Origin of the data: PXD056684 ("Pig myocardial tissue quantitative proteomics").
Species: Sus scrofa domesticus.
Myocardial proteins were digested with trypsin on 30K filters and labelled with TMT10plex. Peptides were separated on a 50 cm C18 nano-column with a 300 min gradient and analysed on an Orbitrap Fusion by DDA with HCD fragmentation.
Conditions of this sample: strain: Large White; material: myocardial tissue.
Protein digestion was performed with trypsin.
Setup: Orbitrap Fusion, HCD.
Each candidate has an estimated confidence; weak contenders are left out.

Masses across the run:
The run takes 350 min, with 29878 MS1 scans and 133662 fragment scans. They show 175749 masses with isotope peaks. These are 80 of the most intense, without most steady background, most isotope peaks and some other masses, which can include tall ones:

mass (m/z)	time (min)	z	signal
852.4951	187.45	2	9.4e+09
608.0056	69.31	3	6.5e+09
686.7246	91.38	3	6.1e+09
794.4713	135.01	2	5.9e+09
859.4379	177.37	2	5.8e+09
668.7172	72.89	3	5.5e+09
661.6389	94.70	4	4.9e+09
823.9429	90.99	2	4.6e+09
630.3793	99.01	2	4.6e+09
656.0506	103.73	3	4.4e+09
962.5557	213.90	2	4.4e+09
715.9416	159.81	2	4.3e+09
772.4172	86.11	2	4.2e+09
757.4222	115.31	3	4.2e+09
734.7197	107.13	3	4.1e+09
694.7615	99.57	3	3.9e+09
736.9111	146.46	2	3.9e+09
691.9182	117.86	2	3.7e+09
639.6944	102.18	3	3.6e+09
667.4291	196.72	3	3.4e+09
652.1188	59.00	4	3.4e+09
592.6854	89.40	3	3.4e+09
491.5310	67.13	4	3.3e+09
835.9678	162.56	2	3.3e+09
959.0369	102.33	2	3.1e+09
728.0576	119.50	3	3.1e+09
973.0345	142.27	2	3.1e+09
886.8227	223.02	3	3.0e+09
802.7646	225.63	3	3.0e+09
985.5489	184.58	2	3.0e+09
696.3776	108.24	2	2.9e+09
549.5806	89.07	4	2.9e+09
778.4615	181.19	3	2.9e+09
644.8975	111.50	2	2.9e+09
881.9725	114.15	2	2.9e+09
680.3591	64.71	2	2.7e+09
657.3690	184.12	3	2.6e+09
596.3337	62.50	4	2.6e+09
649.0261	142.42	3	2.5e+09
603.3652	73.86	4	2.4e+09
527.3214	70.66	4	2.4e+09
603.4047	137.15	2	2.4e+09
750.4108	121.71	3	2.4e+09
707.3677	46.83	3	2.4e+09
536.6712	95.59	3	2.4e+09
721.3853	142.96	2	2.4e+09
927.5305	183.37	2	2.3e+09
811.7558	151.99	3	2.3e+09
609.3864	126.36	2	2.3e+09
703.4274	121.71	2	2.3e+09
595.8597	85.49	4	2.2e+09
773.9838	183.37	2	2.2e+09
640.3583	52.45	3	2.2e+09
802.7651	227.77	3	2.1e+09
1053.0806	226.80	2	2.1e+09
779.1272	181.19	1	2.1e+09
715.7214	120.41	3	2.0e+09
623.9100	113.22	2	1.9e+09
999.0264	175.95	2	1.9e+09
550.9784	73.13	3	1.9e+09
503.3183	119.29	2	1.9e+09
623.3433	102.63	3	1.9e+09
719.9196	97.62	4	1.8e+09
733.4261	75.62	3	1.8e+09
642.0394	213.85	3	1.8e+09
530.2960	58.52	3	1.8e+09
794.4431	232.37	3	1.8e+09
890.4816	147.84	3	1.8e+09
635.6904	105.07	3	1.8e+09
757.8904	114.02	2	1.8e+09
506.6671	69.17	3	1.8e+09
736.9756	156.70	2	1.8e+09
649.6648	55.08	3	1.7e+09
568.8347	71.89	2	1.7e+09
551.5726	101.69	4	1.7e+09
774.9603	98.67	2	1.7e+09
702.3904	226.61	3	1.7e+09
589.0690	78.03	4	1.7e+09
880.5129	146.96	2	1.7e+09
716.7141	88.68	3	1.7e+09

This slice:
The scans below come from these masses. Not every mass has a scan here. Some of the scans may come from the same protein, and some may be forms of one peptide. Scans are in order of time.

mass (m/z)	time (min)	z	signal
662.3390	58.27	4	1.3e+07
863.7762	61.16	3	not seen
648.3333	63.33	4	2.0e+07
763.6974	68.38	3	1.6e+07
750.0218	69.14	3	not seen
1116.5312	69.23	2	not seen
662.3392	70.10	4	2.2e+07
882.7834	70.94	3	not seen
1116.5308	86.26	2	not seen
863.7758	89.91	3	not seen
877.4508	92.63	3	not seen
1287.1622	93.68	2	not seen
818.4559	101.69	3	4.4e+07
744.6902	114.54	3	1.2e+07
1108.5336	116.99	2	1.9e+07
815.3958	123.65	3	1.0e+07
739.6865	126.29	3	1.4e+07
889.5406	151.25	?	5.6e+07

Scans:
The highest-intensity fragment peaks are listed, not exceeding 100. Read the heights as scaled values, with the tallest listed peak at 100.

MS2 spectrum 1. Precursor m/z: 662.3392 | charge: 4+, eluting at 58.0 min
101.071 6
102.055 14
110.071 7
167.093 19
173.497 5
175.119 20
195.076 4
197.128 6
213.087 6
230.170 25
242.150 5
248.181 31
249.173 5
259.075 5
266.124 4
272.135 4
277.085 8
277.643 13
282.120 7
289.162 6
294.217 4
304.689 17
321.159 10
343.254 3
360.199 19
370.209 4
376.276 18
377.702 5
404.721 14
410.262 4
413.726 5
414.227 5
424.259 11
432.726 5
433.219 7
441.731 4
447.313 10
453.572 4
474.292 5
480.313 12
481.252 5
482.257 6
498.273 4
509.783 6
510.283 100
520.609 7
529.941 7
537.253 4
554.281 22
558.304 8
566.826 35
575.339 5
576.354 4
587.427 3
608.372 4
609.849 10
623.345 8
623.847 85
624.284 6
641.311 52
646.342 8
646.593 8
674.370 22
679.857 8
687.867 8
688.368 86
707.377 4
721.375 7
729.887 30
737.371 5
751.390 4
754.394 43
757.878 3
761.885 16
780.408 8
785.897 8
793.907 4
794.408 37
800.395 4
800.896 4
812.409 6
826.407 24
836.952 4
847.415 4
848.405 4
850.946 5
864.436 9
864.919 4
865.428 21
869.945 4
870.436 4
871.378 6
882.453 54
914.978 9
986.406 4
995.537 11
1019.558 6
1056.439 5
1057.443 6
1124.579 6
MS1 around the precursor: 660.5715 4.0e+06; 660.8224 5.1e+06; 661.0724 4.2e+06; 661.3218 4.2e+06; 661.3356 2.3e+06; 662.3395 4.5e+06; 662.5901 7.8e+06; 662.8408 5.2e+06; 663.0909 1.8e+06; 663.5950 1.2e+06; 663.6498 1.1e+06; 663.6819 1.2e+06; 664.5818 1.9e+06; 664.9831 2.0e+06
Peak annotations: {"y1 +R": 175.119, "y2 +N": 289.162, "y3 +A": 360.199, "y4 +H(+57.02)": 554.281, "y4²⁺": 277.643, "y5 +S": 641.311, "y5²⁺": 321.159, "y6 +L": 754.394, "y6²⁺": 377.702, "y7 +Q": 882.453, "y7²⁺": 441.731, "y8 +I": 995.537, "y8²⁺": 498.273, "y9 +E": 1124.579, "b1 +(+229.16)-K(+229.16)": 587.427, "b1²⁺": 294.217, "b3²⁺ +ME": 424.259, "b5 +GD": 1019.558, "b5²⁺": 510.283, "b6²⁺ +L": 566.826, "b7²⁺ +N": 623.847, "b8²⁺ +E": 688.368, "b9²⁺ +M(+15.99)": 761.885, "b10²⁺ +E": 826.407, "y2-NH3": 272.135, "y4-NH3": 537.253, "y5-NH3": 624.284, "y6-NH3": 737.371, "y7-H2O": 864.436, "y7-NH3": 865.428, "y7-H2O²⁺": 432.726, "y7-NH3²⁺": 433.219, "b8-NH3²⁺": 679.857, "precursor-CH4SO⁴⁺": 646.342, "internal-IQ": 242.150, "internal-EM(+15.99)-H2O": 259.075, "internal-H(+57.02)A": 266.124, "internal-EM(+15.99)": 277.085, "internal-SH(+57.02)": 282.120, "Imm-Q": 101.071, "Imm-E": 102.055, "Imm-H": 110.071, "cleaved tag": 230.170, "precursor-CH4SO⁴⁺ M+1": 646.593}
Best hit: (+229.16)-K(+229.16)MEGDLNEM(+15.99)EIQLSH(+57.02)ANR (strong, 90%)
Source protein: Myosin-7 (MYH7, P79293)

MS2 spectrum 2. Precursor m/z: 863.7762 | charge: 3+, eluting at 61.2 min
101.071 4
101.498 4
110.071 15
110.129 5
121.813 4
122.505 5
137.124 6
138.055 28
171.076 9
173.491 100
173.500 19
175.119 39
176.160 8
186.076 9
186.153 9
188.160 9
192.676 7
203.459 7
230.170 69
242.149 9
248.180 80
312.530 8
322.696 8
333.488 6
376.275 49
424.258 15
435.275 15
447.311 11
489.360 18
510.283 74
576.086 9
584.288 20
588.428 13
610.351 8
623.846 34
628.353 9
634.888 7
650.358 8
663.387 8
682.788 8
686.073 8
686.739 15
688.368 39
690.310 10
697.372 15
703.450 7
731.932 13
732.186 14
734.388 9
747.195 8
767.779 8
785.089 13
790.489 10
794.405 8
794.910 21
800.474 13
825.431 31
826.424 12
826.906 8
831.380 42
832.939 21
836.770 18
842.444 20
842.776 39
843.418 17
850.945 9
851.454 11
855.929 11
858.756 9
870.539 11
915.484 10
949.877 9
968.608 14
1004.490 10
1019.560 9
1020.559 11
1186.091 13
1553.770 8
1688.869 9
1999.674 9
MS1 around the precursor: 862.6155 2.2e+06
Against scan 1, this peptide measures about 57.02 Da lighter. The peaks in common include that scan's b3²⁺, b5, b5²⁺, b7²⁺, b8²⁺ and y1. Shifted by that mass: scan 1's y5 to 584.288, y6 to 697.372, y7 to 825.431.
Peak annotations: {"y1 +R": 175.119, "y5": 584.288, "y6 +L": 697.372, "y7 +Q": 825.431, "b3²⁺ +(+229.16)-K(+229.16)ME": 424.258, "b5 +GD": 1019.560, "b5²⁺": 510.283, "b7²⁺ +LN": 623.846, "b8²⁺ +E": 688.368, "precursor-CH4SO³⁺": 842.444, "Imm-Q": 101.071, "Imm-H": 110.071, "cleaved tag": 230.170, "precursor-CH4SO³⁺ M+1": 842.776, "b5 M+1": 1020.559}
Best hit: (+229.16)-K(+229.16)MEGDLNEM(+15.99)EIQLSHANR (strong, 90%)
Source protein: Myosin-7 (MYH7, P79293)

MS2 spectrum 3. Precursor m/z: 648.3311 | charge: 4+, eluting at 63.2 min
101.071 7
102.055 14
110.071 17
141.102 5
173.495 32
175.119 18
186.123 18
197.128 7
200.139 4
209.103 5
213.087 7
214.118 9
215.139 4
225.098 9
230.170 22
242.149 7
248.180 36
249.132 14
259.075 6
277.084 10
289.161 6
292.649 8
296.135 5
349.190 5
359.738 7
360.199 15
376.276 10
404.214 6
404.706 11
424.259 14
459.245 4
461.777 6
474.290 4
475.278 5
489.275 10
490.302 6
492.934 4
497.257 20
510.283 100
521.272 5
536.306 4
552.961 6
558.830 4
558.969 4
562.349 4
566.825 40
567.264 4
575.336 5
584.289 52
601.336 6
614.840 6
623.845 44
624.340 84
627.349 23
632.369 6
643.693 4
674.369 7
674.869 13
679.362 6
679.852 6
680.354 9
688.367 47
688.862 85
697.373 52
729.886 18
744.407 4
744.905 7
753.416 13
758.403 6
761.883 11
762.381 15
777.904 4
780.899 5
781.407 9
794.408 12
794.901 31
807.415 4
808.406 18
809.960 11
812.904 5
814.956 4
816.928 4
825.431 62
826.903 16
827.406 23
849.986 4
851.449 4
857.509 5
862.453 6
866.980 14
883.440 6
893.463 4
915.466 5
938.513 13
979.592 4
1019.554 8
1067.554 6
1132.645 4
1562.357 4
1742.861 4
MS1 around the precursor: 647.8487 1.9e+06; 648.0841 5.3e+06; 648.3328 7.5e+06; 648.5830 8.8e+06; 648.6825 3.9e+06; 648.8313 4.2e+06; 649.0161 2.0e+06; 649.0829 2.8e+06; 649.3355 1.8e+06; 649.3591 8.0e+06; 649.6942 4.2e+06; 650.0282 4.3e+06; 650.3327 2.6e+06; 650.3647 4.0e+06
Against scan 2, the neutral mass is about 0.99 Da heavier. Recurring here: scan 2's b3²⁺, b5, b5²⁺, y1, y5, y6 and y7. Shifted by that mass, divided by the ion's charge: scan 2's b7²⁺ to 624.340, b8²⁺ to 688.862.
Peak annotations: {"y1 +R": 175.119, "y2 +N": 289.161, "y3 +A": 360.199, "y4 +H": 497.257, "y4²⁺": 249.132, "y5 +S": 584.289, "y5²⁺": 292.649, "y6 +L": 697.373, "y6²⁺": 349.190, "y7 +Q": 825.431, "y8 +I": 938.513, "y9 +E": 1067.554, "b2²⁺ +(+229.16)-K(+229.16)M": 359.738, "b3²⁺ +E": 424.259, "b5 +GD": 1019.554, "b5²⁺": 510.283, "b6 +L": 1132.645, "b6²⁺": 566.825, "b7²⁺ +N(+0.98)": 624.340, "b8²⁺ +E": 688.862, "b9²⁺ +M(+15.99)": 762.381, "b10²⁺ +E": 826.903, "b11²⁺ +I": 883.440, "y5-NH3": 567.264, "y6-H2O": 679.362, "y7-H2O": 807.415, "y7-NH3": 808.406, "y7-H2O²⁺": 404.214, "y7-NH3²⁺": 404.706, "b8-H2O²⁺": 679.852, "internal-HA": 209.103, "internal-SH": 225.098, "internal-IQ": 242.149, "internal-EM(+15.99)-H2O": 259.075, "internal-EM(+15.99)": 277.084, "internal-SHA": 296.135, "Imm-Q": 101.071, "Imm-E": 102.055, "Imm-H": 110.071, "cleaved tag": 230.170, "b8-H2O²⁺ M+1": 680.354, "b10²⁺ M+1": 827.406}
Best hit: (+229.16)-K(+229.16)MEGDLN(+0.98)EM(+15.99)EIQLSHANR (strong, 95%)
Source protein: Myosin-7 (MYH7, P79293)

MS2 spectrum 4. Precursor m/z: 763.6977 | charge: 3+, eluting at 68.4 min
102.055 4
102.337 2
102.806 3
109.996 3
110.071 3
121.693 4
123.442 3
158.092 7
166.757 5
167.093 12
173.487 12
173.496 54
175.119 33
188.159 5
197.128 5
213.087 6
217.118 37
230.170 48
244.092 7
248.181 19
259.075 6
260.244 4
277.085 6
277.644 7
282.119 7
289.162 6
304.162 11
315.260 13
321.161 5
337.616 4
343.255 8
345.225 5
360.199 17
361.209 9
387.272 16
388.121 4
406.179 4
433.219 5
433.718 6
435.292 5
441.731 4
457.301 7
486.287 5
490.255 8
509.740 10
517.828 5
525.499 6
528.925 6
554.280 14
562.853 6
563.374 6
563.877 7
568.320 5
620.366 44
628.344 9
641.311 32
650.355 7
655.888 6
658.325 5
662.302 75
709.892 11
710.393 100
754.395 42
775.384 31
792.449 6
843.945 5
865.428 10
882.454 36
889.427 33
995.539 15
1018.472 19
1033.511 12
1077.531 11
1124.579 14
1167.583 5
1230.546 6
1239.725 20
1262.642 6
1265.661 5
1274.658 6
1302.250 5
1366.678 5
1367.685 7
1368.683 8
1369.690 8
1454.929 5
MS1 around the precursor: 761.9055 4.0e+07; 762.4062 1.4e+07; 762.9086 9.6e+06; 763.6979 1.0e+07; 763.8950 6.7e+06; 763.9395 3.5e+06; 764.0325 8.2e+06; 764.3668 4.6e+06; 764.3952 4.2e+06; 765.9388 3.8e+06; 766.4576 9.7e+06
Compared with scan 1, the neutral mass is about 357.26 Da lighter. Recurring here: scan 1's y4²⁺, y5, y5²⁺, y6, y7, y7²⁺, y8 and y9. Moved by the same mass: scan 1's b5 to 662.302 (b4 here).
Peak annotations: {"y1 +R": 175.119, "y2 +N": 289.162, "y3 +A": 360.199, "y4 +H(+57.02)": 554.280, "y4²⁺": 277.644, "y5 +S": 641.311, "y5²⁺": 321.161, "y6 +L": 754.395, "y7 +Q": 882.454, "y7²⁺": 441.731, "y8 +I": 995.539, "y9 +E": 1124.579, "b1 +(+229.16)-M": 361.209, "b2 +E": 490.255, "b4 +GD": 662.302, "b5 +L": 775.384, "b6 +N": 889.427, "b7 +E": 1018.472, "y1-NH3": 158.092, "y7-NH3": 865.428, "y7-NH3²⁺": 433.219, "b9-CH4SO": 1230.546, "Imm-E": 102.055, "Imm-H": 110.071, "cleaved tag": 230.170, "y7-NH3²⁺ M+1": 433.718}
Best hit: (+229.16)-MEGDLNEM(+15.99)EIQLSH(+57.02)ANR (strong, 90%)
Source protein: Myosin-7 (MYH7, P79293)

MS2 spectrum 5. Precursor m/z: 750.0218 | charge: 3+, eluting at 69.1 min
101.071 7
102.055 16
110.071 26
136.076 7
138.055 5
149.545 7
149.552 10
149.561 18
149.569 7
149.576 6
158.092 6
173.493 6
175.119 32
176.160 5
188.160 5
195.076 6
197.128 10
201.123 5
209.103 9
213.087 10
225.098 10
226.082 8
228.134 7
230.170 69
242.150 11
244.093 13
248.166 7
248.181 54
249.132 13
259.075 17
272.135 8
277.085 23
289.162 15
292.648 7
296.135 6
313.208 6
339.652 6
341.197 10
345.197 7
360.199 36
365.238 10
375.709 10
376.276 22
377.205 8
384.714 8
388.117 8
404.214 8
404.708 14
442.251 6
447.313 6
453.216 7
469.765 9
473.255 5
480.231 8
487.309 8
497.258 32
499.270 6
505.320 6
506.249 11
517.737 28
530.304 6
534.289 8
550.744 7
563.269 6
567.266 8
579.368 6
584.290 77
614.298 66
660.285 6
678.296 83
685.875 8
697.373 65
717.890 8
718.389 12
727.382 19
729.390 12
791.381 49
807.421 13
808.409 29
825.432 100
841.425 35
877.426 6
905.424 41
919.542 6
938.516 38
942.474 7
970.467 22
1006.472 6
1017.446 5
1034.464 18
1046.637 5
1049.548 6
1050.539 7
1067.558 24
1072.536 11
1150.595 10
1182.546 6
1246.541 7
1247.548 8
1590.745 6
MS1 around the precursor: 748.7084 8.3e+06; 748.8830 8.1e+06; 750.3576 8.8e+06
Against scan 4, the neutral mass is about 41.03 Da lighter. The peaks in common include scan 4's y1, y2 and y3.
Peak annotations: {"y1 +R": 175.119, "y2 +N": 289.162, "y3 +A": 360.199, "y4 +H": 497.258, "y4²⁺": 249.132, "y5 +S": 584.290, "y5²⁺": 292.648, "y6 +L": 697.373, "y7 +Q": 825.432, "y8 +I": 938.516, "y8²⁺": 469.765, "y9 +E": 1067.558, "b1 +(+229.16)-M(+15.99)": 377.205, "b2 +E": 506.249, "b3 +G": 563.269, "b4 +D": 678.296, "b5 +L": 791.381, "b6 +N": 905.424, "b7 +E": 1034.464, "y1-NH3": 158.092, "y2-NH3": 272.135, "y4-NH3": 480.231, "y5-NH3": 567.266, "y7-H2O": 807.421, "y7-NH3": 808.409, "y7-H2O²⁺": 404.214, "y7-NH3²⁺": 404.708, "y9-H2O": 1049.548, "y9-NH3": 1050.539, "y10-CH4SO": 1150.595, "b2-CH4SO": 442.251, "b3-CH4SO": 499.270, "b4-CH4SO": 614.298, "b4-H2O": 660.285, "b5-CH4SO": 727.382, "b6-CH4SO": 841.425, "b7-CH4SO": 970.467, "b7-NH3": 1017.446, "b9-CH4SO": 1246.541, "a6": 877.426, "a7": 1006.472, "internal-LS": 201.123, "internal-HA": 209.103, "internal-SH": 225.098, "internal-NE-H2O": 226.082, "internal-LN": 228.134, "internal-IQ": 242.150, "internal-NE": 244.093, "internal-EM(+15.99)-H2O": 259.075, "internal-EM(+15.99)": 277.085, "internal-SHA": 296.135, "Imm-Q": 101.071, "Imm-E": 102.055, "Imm-H": 110.071, "cleaved tag": 230.170, "b9-CH4SO M+1": 1247.548}
Best hit: (+229.16)-M(+15.99)EGDLNEM(+15.99)EIQLSHANR (very strong, 99%)
Source protein: Myosin-7 (MYH7, P79293)

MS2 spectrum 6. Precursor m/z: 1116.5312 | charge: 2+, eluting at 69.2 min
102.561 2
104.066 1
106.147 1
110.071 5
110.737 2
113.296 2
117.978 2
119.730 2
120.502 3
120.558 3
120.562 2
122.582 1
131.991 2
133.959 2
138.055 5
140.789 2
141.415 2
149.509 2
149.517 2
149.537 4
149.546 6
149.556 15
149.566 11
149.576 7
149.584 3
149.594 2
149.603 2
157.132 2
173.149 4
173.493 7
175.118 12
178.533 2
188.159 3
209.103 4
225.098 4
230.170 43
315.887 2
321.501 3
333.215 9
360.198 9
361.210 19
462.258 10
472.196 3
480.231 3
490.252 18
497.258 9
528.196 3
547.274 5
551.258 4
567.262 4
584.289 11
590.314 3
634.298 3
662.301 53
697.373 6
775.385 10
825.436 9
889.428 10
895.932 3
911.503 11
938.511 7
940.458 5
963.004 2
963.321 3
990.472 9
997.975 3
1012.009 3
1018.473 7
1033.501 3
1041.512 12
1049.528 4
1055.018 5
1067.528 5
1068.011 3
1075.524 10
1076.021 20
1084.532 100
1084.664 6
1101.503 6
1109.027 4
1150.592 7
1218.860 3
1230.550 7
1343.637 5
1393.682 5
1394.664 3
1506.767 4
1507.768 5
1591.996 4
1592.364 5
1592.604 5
Compared with scan 5, the neutral mass is about 16.00 Da lighter. The peaks in common include that scan's y1, y3, y4, y5, y6, y7 and y8. Shifted by that mass: scan 5's b1 to 361.210, b2 to 490.252, b3 to 547.274, b4 to 662.301, b5 to 775.385.
Peak annotations: {"y1 +R": 175.118, "y3 +AN": 360.198, "y4 +H": 497.258, "y5 +S": 584.289, "y6 +L": 697.373, "y7 +Q": 825.436, "y8 +I": 938.511, "y11 +EM(+15.99)E": 1343.637, "b1 +(+229.16)-M": 361.210, "b2 +E": 490.252, "b3 +G": 547.274, "b4 +D": 662.301, "b5 +L": 775.385, "b6 +N": 889.428, "b7 +E": 1018.473, "y4-NH3": 480.231, "y5-NH3": 567.262, "y10-CH4SO": 1150.592, "y12-CH4SO": 1393.682, "y13-CH4SO": 1506.767, "b8-CH4SO": 1101.503, "b9-CH4SO": 1230.550, "a1": 333.215, "a2": 462.258, "a7": 990.472, "precursor-CH4SO²⁺": 1084.532, "Imm-H": 110.071, "cleaved tag": 230.170, "y13-CH4SO M+1": 1507.768}
Best hit: (+229.16)-MEGDLNEM(+15.99)EIQLSHANR (very strong, 99%)
Source protein: Myosin-7 (MYH7, P79293)

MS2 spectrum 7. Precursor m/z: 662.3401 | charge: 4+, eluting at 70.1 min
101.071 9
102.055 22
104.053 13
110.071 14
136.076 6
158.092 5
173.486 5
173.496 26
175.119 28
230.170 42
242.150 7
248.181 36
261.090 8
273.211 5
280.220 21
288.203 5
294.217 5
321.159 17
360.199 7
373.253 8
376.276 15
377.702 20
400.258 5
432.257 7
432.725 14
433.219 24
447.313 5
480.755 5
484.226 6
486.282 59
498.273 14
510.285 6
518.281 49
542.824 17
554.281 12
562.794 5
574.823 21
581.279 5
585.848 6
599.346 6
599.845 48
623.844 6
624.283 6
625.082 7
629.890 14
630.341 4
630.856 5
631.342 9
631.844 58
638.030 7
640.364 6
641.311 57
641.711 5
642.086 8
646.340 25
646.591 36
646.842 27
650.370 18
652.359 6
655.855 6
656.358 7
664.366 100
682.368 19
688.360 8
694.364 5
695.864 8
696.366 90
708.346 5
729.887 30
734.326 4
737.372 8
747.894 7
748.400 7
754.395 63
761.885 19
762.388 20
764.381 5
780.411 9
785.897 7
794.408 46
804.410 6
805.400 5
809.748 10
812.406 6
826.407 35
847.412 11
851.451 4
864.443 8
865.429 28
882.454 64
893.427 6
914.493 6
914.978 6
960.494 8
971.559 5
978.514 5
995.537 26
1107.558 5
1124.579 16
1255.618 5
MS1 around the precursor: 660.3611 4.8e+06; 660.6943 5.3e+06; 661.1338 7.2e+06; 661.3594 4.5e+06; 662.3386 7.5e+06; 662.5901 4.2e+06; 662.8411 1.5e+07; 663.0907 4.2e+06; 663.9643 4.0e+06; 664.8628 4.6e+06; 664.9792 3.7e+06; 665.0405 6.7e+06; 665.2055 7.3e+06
The same precursor as scan 1, but 12 min later. A modification may sit on another residue here, which would move the fragments between the two sites. Shared peaks include that scan's y5, y5²⁺, y6, y6²⁺, y7, y8, y8²⁺ and y9.
Peak annotations: {"y1 +R": 175.119, "y3 +AN": 360.199, "y4 +H(+57.02)": 554.281, "y5 +S": 641.311, "y5²⁺": 321.159, "y6 +L": 754.395, "y6²⁺": 377.702, "y7 +Q": 882.454, "y8 +I": 995.537, "y8²⁺": 498.273, "y9 +E": 1124.579, "y9²⁺": 562.794, "y10 +M": 1255.618, "b1²⁺ +(+229.16)-K(+229.16)": 294.217, "b3²⁺ +M(+15.99)E": 432.257, "b5²⁺ +GD": 518.281, "b6²⁺ +L": 574.823, "b7²⁺ +N": 631.844, "b8²⁺ +E": 696.366, "b9²⁺ +M": 761.885, "b10²⁺ +E": 826.407, "y1-NH3": 158.092, "y5-NH3": 624.283, "y6-NH3": 737.372, "y7-H2O": 864.443, "y7-NH3": 865.429, "y7-H2O²⁺": 432.725, "y7-NH3²⁺": 433.219, "y8-NH3": 978.514, "y9-NH3": 1107.558, "b5-CH4SO": 971.559, "precursor-CH4SO⁴⁺": 646.340, "internal-IQ": 242.150, "internal-EM": 261.090, "Imm-Q": 101.071, "Imm-E": 102.055, "Imm-M": 104.053, "Imm-H": 110.071, "cleaved tag": 230.170, "precursor-CH4SO⁴⁺ M+1": 646.591, "precursor-CH4SO⁴⁺ M+2": 646.842, "b9²⁺ M+1": 762.388}
Best hit: (+229.16)-K(+229.16)M(+15.99)EGDLNEMEIQLSH(+57.02)ANR (moderate, 75%)
Source protein: Myosin-7 (MYH7, P79293), if the peptide is right

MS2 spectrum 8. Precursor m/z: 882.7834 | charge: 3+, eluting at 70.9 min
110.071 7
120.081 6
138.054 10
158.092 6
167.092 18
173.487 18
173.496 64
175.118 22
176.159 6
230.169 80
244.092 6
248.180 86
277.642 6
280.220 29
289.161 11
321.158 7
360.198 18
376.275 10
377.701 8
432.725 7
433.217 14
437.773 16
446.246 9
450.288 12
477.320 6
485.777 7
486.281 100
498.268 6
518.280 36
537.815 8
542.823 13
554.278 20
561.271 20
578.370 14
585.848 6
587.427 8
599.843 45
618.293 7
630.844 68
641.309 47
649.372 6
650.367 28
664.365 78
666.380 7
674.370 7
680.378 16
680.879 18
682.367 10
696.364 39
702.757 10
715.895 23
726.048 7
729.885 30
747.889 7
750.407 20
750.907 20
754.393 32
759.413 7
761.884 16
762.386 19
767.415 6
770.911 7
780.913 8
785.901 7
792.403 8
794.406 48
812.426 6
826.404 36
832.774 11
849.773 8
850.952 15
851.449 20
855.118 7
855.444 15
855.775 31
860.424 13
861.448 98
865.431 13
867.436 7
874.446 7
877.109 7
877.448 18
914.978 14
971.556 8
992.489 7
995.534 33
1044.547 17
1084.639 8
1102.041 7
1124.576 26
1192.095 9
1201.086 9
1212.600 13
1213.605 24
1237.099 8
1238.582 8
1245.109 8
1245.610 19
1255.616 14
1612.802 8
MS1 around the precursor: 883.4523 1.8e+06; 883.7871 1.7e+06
Same neutral mass as scan 1, in a different charge state, but 13 min later. A modification may sit on another residue here, which would move the fragments between the two sites. Shared peaks include scan 1's y4²⁺, y5, y5²⁺, y6, y6²⁺, y8, y8²⁺ and y9.
Peak annotations: {"y1 +R": 175.118, "y2 +N": 289.161, "y3 +A": 360.198, "y4 +H(+57.02)": 554.278, "y4²⁺": 277.642, "y5 +S": 641.309, "y5²⁺": 321.158, "y6 +L": 754.393, "y6²⁺": 377.701, "y8 +IQ": 995.534, "y8²⁺": 498.268, "y9 +E": 1124.576, "y10 +M": 1255.616, "b1 +(+229.16)-K(+229.16)": 587.427, "b5²⁺": 518.280, "b8²⁺ +LNE": 696.364, "b9²⁺ +M": 761.884, "b10²⁺ +E": 826.404, "y1-NH3": 158.092, "y7-NH3": 865.431, "y7-H2O²⁺": 432.725, "y7-NH3²⁺": 433.217, "y10-NH3": 1238.582, "b5-CH4SO": 971.556, "b6-CH4SO": 1084.639, "precursor-CH4SO³⁺": 861.448, "precursor-NH3³⁺": 877.109, "Imm-H": 110.071, "cleaved tag": 230.169, "b9²⁺ M+1": 762.386, "precursor-NH3³⁺ M+1": 877.448}
Best hit: (+229.16)-K(+229.16)M(+15.99)EGDLNEMEIQLSH(+57.02)ANR (strong, 90%)
Source protein: Myosin-7 (MYH7, P79293)

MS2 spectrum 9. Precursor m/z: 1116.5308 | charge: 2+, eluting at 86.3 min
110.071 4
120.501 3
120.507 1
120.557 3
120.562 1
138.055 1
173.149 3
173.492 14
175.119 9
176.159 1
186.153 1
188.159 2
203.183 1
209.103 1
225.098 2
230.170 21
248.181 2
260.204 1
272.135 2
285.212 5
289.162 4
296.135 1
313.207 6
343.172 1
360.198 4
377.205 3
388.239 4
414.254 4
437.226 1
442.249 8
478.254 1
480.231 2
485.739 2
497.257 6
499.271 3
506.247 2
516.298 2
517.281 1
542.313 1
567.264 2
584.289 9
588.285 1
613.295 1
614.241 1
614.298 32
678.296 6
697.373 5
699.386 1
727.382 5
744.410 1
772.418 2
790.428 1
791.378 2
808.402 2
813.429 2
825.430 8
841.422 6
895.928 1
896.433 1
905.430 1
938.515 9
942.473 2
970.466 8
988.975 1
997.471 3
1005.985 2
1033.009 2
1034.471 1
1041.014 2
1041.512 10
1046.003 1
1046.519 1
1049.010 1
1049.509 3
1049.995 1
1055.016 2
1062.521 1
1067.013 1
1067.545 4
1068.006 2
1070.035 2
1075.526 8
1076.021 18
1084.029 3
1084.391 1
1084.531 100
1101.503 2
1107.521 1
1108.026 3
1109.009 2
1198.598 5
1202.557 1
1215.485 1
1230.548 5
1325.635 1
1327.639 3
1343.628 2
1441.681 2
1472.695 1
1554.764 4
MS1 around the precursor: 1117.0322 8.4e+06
The same precursor as scan 6, but 17 min later. A modification may sit on another residue here, which would move the fragments between the two sites. Recurring here: that scan's y1, y3, y4, y5, y6, y7 and y8.
Peak annotations: {"y1 +R": 175.119, "y2 +N": 289.162, "y3 +A": 360.198, "y4 +H": 497.257, "y5 +S": 584.289, "y6 +L": 697.373, "y7 +Q": 825.430, "y8 +I": 938.515, "y10 +ME": 1198.598, "y11 +E": 1327.639, "y12 +N": 1441.681, "y13 +L": 1554.764, "b1 +(+229.16)-M(+15.99)": 377.205, "b2 +E": 506.247, "b4 +GD": 678.296, "b5 +L": 791.378, "b6 +N": 905.430, "b7 +E": 1034.471, "y2-NH3": 272.135, "y3-NH3": 343.172, "y4-NH3": 480.231, "y5-NH3": 567.264, "y7-NH3": 808.402, "b2-CH4SO": 442.249, "b3-CH4SO": 499.271, "b4-CH4SO": 614.298, "b5-CH4SO": 727.382, "b6-CH4SO": 841.422, "b7-CH4SO": 970.466, "b8-CH4SO": 1101.503, "b9-CH4SO": 1230.548, "b10-CH4SO": 1343.628, "a2": 478.254, "precursor-CH4SO²⁺": 1084.531, "precursor-H2O²⁺": 1107.521, "precursor-NH3²⁺": 1108.026, "internal-SHA": 296.135, "Imm-H": 110.071, "cleaved tag": 230.170}
Best hit: (+229.16)-M(+15.99)EGDLNEMEIQLSHANR (very strong, 99%)
Source protein: Myosin-7 (MYH7, P79293)

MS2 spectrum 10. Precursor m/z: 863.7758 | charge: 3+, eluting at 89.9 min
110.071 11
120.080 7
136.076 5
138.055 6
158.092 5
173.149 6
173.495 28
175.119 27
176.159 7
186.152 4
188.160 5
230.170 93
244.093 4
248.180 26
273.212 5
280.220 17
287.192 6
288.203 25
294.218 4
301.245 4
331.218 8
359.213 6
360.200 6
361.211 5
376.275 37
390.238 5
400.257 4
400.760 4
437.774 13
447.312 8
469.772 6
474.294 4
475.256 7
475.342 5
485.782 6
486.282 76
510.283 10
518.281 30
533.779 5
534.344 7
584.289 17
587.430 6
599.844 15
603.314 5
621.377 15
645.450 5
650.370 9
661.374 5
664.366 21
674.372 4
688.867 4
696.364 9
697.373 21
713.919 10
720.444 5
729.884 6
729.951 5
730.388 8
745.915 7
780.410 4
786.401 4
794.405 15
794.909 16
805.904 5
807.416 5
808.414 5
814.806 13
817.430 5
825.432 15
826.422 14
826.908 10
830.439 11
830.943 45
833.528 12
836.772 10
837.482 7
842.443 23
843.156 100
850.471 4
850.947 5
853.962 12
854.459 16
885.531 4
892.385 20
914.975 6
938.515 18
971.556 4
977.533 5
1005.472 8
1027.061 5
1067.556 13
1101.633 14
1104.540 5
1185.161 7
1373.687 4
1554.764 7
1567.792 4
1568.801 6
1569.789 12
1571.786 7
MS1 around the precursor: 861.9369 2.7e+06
The same precursor as scan 2, but 29 min later. A modification may sit on another residue here, which would move the fragments between the two sites. Shared peaks include that scan's y1, y5, y6 and y7.
Peak annotations: {"y1 +R": 175.119, "y3 +AN": 360.200, "y5 +SH": 584.289, "y6 +L": 697.373, "y7 +Q": 825.432, "y8 +I": 938.515, "y9 +E": 1067.556, "y13": 1554.764, "b1 +(+229.16)-K(+229.16)": 587.430, "b1²⁺": 294.218, "b5²⁺": 518.281, "b8²⁺ +LNE": 696.364, "y1-NH3": 158.092, "y7-H2O": 807.416, "b5-CH4SO": 971.556, "precursor-CH4SO³⁺": 842.443, "Imm-H": 110.071, "cleaved tag": 230.170, "y7-H2O M+1": 808.414}
Best hit: (+229.16)-K(+229.16)M(+15.99)EGDLNEMEIQLSHANR (very strong, 98%)
Source protein: Myosin-7 (MYH7, P79293)

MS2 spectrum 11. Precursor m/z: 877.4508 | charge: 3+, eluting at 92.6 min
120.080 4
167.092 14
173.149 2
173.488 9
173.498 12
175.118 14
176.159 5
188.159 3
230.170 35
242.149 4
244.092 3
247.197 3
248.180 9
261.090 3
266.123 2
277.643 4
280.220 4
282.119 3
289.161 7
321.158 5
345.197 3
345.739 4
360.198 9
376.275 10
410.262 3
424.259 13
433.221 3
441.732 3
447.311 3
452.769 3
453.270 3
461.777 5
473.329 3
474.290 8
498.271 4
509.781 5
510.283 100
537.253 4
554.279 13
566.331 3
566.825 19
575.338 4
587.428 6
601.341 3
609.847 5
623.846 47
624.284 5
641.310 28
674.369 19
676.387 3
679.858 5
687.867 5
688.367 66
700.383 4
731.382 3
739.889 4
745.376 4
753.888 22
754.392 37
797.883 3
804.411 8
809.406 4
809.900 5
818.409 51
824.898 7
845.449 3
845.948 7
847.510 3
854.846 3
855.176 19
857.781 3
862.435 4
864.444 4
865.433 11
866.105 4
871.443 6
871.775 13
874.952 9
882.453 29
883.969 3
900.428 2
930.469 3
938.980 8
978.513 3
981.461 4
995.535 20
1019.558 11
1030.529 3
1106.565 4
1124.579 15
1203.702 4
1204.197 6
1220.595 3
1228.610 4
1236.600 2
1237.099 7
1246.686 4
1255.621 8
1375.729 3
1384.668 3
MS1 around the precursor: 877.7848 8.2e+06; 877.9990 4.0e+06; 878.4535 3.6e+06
Against scan 1, the neutral mass is about 16.00 Da lighter. The peaks in common include scan 1's y5, y5²⁺, y6, y7, y7²⁺, y8, y8²⁺ and y9. Moved by the same mass, divided by the ion's charge: that scan's b9²⁺ to 753.888, b10²⁺ to 818.409.
Peak annotations: {"y1 +R": 175.118, "y2 +N": 289.161, "y3 +A": 360.198, "y4 +H(+57.02)": 554.279, "y4²⁺": 277.643, "y5 +S": 641.310, "y5²⁺": 321.158, "y6 +L": 754.392, "y7 +Q": 882.453, "y7²⁺": 441.732, "y8 +I": 995.535, "y8²⁺": 498.271, "y9 +E": 1124.579, "y10 +M": 1255.621, "y11 +E": 1384.668, "b1 +(+229.16)-K(+229.16)": 587.428, "b3 +ME": 847.510, "b3²⁺": 424.259, "b4²⁺ +G": 452.769, "b5 +D": 1019.558, "b5²⁺": 510.283, "b6²⁺ +L": 566.825, "b7 +N": 1246.686, "b7²⁺": 623.846, "b8 +E": 1375.729, "b8²⁺": 688.367, "b9²⁺ +M": 753.888, "b10²⁺ +E": 818.409, "b11²⁺ +I": 874.952, "b12²⁺ +Q": 938.980, "b17²⁺": 1228.610, "y4-NH3": 537.253, "y5-NH3": 624.284, "y7-H2O": 864.444, "y7-NH3": 865.433, "y7-NH3²⁺": 433.221, "y8-NH3": 978.513, "y9-H2O": 1106.565, "y13-NH3²⁺": 797.883, "b8-NH3²⁺": 679.858, "b9-NH3²⁺": 745.376, "b10-H2O²⁺": 809.406, "b10-NH3²⁺": 809.900, "b12-NH3²⁺": 930.469, "b14-NH3²⁺": 1030.529, "precursor-H2O³⁺": 871.443, "precursor-NH3³⁺": 871.775, "internal-IQ": 242.149, "internal-NE": 244.092, "internal-ME": 261.090, "internal-H(+57.02)A": 266.123, "internal-SH(+57.02)": 282.119, "cleaved tag": 230.170, "b4²⁺ M+1": 453.270}
Best hit: (+229.16)-K(+229.16)MEGDLNEMEIQLSH(+57.02)ANR (strong, 90%)
Source protein: Myosin-7 (MYH7, P79293)

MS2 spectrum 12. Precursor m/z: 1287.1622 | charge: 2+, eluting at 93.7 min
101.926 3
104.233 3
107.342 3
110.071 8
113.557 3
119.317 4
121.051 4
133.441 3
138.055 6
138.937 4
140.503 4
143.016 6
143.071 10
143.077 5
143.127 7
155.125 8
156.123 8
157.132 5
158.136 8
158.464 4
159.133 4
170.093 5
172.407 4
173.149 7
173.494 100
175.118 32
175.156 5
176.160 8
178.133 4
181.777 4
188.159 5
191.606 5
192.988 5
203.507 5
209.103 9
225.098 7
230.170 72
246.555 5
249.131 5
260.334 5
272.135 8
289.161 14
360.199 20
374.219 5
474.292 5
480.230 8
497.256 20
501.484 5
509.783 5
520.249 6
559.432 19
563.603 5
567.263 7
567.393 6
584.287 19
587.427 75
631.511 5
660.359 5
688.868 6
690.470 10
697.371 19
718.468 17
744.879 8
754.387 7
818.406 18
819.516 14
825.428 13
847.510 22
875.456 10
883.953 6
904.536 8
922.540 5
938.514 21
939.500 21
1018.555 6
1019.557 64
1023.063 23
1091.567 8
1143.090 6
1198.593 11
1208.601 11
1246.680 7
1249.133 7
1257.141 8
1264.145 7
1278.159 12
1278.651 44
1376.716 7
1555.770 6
Against scan 11, this peptide measures about 57.02 Da lighter. Shared peaks include that scan's b1, b3, b5, b7, b10²⁺, y1, y2 and y3. Shifted by that mass: that scan's y4 to 497.256, y5 to 584.287, y6 to 697.371, y7 to 825.428, y8 to 938.514.
Peak annotations: {"y1 +R": 175.118, "y2 +N": 289.161, "y3 +A": 360.199, "y4 +H": 497.256, "y5 +S": 584.287, "y6 +L": 697.371, "y7 +Q": 825.428, "y8 +I": 938.514, "y10 +ME": 1198.593, "b1 +(+229.16)-K(+229.16)": 587.427, "b2 +M": 718.468, "b3 +E": 847.510, "b4 +G": 904.536, "b5 +D": 1019.557, "b7 +LN": 1246.680, "b10²⁺ +EME": 818.406, "b16²⁺": 1143.090, "y2-NH3": 272.135, "y4-NH3": 480.230, "y5-NH3": 567.263, "b9-H2O²⁺": 744.879, "a1": 559.432, "a2": 690.470, "a3": 819.516, "precursor-H2O²⁺": 1278.159, "precursor-NH3²⁺": 1278.651, "internal-HA": 209.103, "internal-SH": 225.098, "Imm-H": 110.071, "cleaved tag": 230.170}
Best hit: (+229.16)-K(+229.16)MEGDLNEMEIQLSHANR (very strong, 99%)
Source protein: Myosin-7 (MYH7, P79293)

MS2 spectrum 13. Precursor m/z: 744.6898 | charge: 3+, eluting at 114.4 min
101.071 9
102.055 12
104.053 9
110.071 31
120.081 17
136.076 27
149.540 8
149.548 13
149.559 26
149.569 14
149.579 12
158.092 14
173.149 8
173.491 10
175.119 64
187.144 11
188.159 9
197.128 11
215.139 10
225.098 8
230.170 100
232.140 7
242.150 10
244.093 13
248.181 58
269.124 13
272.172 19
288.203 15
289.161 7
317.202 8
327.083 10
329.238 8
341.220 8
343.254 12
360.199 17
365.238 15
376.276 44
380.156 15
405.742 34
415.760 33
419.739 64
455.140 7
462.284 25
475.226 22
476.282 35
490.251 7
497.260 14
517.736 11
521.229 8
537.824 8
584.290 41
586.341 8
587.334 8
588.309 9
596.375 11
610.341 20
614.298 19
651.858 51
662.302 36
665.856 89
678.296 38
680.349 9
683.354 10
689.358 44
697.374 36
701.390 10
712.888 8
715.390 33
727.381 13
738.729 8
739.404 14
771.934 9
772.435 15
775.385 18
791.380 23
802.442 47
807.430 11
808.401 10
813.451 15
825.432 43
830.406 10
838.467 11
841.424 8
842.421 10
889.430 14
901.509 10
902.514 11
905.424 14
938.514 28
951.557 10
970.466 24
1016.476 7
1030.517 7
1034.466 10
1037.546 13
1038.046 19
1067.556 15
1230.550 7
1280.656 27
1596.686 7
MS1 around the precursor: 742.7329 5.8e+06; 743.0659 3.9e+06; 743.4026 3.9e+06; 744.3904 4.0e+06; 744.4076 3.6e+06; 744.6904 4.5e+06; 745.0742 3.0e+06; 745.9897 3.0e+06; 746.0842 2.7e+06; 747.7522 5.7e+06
The same neutral mass as scan 6, in a different charge state, but 45 min later. A modification may sit on another residue here, which would move the fragments between the two sites. Recurring here: that scan's y1, y3, y4, y5, y6, y7 and y8.
Peak annotations: {"y1 +R": 175.119, "y2 +N": 289.161, "y3 +A": 360.199, "y4 +H": 497.260, "y5 +S": 584.290, "y6 +L": 697.374, "y7 +Q": 825.432, "y8 +I": 938.514, "y9 +E": 1067.556, "b4": 678.296, "b5 +L": 791.380, "b6 +N": 905.424, "b7 +E": 1034.466, "y1-NH3": 158.092, "y6-NH3": 680.349, "y7-NH3": 808.401, "b4-CH4SO": 614.298, "b5-CH4SO": 727.381, "b6-CH4SO": 841.424, "b7-CH4SO": 970.466, "b9-CH4SO": 1230.550, "Imm-Q": 101.071, "Imm-E": 102.055, "Imm-M": 104.053, "Imm-H": 110.071, "cleaved tag": 230.170}
Best hit: (+229.16)-M(+15.99)EGDLNEMEIQLSHANR (strong, 85%) or (+229.16)-MEGDLNEM(+15.99)EIQLSHANR (very weak, 10%)
Source protein: Myosin-7 (MYH7, P79293)

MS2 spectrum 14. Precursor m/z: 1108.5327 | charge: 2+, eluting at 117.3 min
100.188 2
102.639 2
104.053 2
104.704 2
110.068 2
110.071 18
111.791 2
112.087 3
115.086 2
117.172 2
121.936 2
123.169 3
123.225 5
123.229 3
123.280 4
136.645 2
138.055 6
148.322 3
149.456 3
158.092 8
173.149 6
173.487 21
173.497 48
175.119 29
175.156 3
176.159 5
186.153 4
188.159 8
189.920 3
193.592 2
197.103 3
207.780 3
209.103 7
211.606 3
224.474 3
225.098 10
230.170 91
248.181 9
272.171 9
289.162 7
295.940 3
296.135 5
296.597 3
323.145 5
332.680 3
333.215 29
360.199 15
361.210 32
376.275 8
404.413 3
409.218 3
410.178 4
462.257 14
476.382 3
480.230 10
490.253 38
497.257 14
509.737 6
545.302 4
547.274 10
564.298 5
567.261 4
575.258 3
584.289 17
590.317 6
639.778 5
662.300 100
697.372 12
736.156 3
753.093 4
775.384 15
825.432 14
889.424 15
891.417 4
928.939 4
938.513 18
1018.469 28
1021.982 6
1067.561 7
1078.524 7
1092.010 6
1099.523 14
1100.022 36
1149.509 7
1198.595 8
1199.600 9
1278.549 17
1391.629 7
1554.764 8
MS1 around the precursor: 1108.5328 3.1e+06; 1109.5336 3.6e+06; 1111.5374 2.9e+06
Against scan 9, this peptide measures about 16.00 Da lighter. The peaks in common include scan 9's y3, y4, y5, y6, y7, y8, y10 and y13. Shifted by that mass: that scan's b1 to 361.210, b2 to 490.253, b4 to 662.300, b5 to 775.384, b6 to 889.424.
Peak annotations: {"y1 +R": 175.119, "y2 +N": 289.162, "y3 +A": 360.199, "y4 +H": 497.257, "y5 +S": 584.289, "y6 +L": 697.372, "y7 +Q": 825.432, "y8 +I": 938.513, "y9 +E": 1067.561, "y10 +M": 1198.595, "y13 +LNE": 1554.764, "b1 +(+229.16)-M": 361.210, "b2 +E": 490.253, "b3 +G": 547.274, "b4 +D": 662.300, "b5 +L": 775.384, "b6 +N": 889.424, "b7 +E": 1018.469, "b8 +M": 1149.509, "b9 +E": 1278.549, "b10 +I": 1391.629, "b14²⁺": 928.939, "y1-NH3": 158.092, "y4-NH3": 480.230, "y5-NH3": 567.261, "a1": 333.215, "a2": 462.257, "precursor-H2O²⁺": 1099.523, "precursor-NH3²⁺": 1100.022, "internal-SH-CO": 197.103, "internal-HA": 209.103, "internal-SH": 225.098, "internal-SHA": 296.135, "internal-HAN": 323.145, "internal-LSHA": 409.218, "internal-SHAN": 410.178, "Imm-M": 104.053, "Imm-H": 110.071, "Imm-R-NH3": 112.087, "cleaved tag": 230.170, "y10 M+1": 1199.600}
Best hit: (+229.16)-MEGDLNEMEIQLSHANR (very strong, 99%)
Source protein: Myosin-7 (MYH7, P79293)

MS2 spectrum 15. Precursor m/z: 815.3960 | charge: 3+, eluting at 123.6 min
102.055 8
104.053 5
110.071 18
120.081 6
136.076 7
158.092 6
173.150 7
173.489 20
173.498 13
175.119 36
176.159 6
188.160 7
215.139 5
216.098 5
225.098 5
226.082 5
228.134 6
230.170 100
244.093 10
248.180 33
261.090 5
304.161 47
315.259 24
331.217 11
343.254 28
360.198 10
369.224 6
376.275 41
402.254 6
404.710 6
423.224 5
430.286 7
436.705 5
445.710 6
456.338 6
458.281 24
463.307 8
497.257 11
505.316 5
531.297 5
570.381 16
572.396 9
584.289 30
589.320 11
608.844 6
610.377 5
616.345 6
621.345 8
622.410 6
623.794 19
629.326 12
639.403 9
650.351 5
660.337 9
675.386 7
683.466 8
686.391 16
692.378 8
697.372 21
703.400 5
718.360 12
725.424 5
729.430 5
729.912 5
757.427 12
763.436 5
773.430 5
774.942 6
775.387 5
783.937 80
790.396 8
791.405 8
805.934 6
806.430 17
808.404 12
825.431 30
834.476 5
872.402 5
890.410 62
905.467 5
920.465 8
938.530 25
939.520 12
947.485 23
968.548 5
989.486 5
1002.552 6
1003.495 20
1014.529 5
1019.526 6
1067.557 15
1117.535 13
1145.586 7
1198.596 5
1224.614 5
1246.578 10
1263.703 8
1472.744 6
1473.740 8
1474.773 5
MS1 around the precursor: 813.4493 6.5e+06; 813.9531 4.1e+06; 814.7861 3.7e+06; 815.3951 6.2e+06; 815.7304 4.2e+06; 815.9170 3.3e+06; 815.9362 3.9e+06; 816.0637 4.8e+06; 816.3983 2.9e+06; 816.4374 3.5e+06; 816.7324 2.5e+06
Compared with scan 12, the neutral mass is about 129.14 Da lighter. The peaks in common include that scan's y1, y3, y4, y5, y6, y7 and y10. Moved by the same mass: scan 12's b1 to 458.281, b2 to 589.320, b3 to 718.360, b4 to 775.387, b5 to 890.410.
Peak annotations: {"y1 +R": 175.119, "y3 +AN": 360.198, "y4 +H": 497.257, "y5 +S": 584.289, "y6 +L": 697.372, "y7 +Q": 825.431, "y9 +EI": 1067.557, "y10 +M": 1198.596, "b1 +(+229.16)-K(+100.02)": 458.281, "b2 +M": 589.320, "b3 +E": 718.360, "b4 +G": 775.387, "b5 +D": 890.410, "b5²⁺": 445.710, "b6 +L": 1003.495, "b7 +N": 1117.535, "b8 +E": 1246.578, "b8²⁺": 623.794, "y1-NH3": 158.092, "y7-NH3": 808.404, "y7-NH3²⁺": 404.710, "b5-H2O": 872.402, "b5-H2O²⁺": 436.705, "a1": 430.286, "Imm-E": 102.055, "Imm-M": 104.053, "Imm-H": 110.071, "cleaved tag": 230.170}
Best hit: (+229.16)-K(+100.02)MEGDLNEMEIQLSHANR (strong, 90%)
Source protein: Myosin-7 (MYH7, P79293)

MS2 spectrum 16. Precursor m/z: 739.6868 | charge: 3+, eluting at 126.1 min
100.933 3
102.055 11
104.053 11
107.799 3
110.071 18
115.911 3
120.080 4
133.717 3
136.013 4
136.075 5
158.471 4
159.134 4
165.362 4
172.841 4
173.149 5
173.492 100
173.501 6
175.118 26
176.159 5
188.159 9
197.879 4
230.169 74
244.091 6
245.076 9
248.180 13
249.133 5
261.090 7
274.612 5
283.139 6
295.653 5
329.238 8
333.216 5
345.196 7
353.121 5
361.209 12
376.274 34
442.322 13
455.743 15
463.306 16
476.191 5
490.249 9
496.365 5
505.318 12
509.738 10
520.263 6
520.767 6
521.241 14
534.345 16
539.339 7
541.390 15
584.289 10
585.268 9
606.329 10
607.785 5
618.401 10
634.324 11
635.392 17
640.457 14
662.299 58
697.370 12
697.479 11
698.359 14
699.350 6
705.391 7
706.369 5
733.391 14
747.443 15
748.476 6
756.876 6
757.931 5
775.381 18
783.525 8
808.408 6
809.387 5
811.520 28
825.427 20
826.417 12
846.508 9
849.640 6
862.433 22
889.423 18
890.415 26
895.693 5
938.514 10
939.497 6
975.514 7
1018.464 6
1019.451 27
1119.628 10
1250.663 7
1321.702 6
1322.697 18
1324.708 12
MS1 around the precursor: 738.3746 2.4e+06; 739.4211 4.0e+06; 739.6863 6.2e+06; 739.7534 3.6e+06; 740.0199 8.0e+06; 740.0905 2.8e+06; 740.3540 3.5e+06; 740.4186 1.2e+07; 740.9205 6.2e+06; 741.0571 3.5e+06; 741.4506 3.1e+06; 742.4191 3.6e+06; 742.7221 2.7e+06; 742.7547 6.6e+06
Compared with scan 14, the neutral mass is about 0.99 Da heavier. The peaks in common include scan 14's b1, b2, b4, b5, b6, b7 and y1. Moved by the same mass: that scan's y5 to 585.268, y6 to 698.359, y7 to 826.417, y8 to 939.497.
Peak annotations: {"y1 +R": 175.118, "y5": 585.268, "y6 +L": 698.359, "y7 +Q": 826.417, "y8 +I": 939.497, "b1 +(+229.16)-M": 361.209, "b2 +E": 490.249, "b4 +GD": 662.299, "b5 +L": 775.381, "b6 +N": 889.423, "b7 +E": 1018.464, "y7-H2O": 808.408, "y7-NH3": 809.387, "a1": 333.216, "Imm-E": 102.055, "Imm-M": 104.053, "Imm-H": 110.071, "cleaved tag": 230.169}
Best hit: (+229.16)-MEGDLNEMEIQLSHAN(+0.98)R (weak, 60%) or (+229.16)-MEGDLNEMEIQ(+0.98)LSHANR (very weak, 25%) or (+229.16)-MEGDLN(+0.98)EMEIQLSHANR (very weak, 5%)
Source protein: Myosin-7 (MYH7, P79293)

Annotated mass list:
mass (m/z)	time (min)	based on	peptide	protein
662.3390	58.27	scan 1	(+229.16)-K(+229.16)MEGDLNEM(+15.99)EIQLSH(+57.02)ANR	MYH7
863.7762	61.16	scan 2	(+229.16)-K(+229.16)MEGDLNEM(+15.99)EIQLSHANR	MYH7
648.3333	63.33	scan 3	(+229.16)-K(+229.16)MEGDLN(+0.98)EM(+15.99)EIQLSHANR	MYH7
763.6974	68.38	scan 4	(+229.16)-MEGDLNEM(+15.99)EIQLSH(+57.02)ANR	MYH7
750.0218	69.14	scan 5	(+229.16)-M(+15.99)EGDLNEM(+15.99)EIQLSHANR	MYH7
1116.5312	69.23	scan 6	(+229.16)-MEGDLNEM(+15.99)EIQLSHANR	MYH7
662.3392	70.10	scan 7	(+229.16)-K(+229.16)M(+15.99)EGDLNEMEIQLSH(+57.02)ANR (uncertain)	MYH7, if the peptide is right
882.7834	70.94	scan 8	(+229.16)-K(+229.16)M(+15.99)EGDLNEMEIQLSH(+57.02)ANR	MYH7
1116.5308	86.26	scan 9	(+229.16)-M(+15.99)EGDLNEMEIQLSHANR	MYH7
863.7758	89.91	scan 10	(+229.16)-K(+229.16)M(+15.99)EGDLNEMEIQLSHANR	MYH7
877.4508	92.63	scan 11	(+229.16)-K(+229.16)MEGDLNEMEIQLSH(+57.02)ANR	MYH7
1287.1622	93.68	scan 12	(+229.16)-K(+229.16)MEGDLNEMEIQLSHANR	MYH7
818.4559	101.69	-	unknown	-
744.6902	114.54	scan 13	(+229.16)-M(+15.99)EGDLNEMEIQLSHANR (site uncertain)	MYH7
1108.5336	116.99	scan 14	(+229.16)-MEGDLNEMEIQLSHANR	MYH7
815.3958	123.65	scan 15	(+229.16)-K(+100.02)MEGDLNEMEIQLSHANR	MYH7
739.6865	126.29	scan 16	(+229.16)-MEGDLNEMEIQLSHAN(+0.98)R (site uncertain)	MYH7
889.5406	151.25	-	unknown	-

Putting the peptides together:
- Scans 1, 2, 3, 4, 5, 6, 8, 9, 10, 11, 12, 13, 14, 15 and 16: 2 peptides of Myosin-7 (MYH7, P79293). These scans cover residues 1617-1634 of its 1935 residues. Scan 7 may belong here too.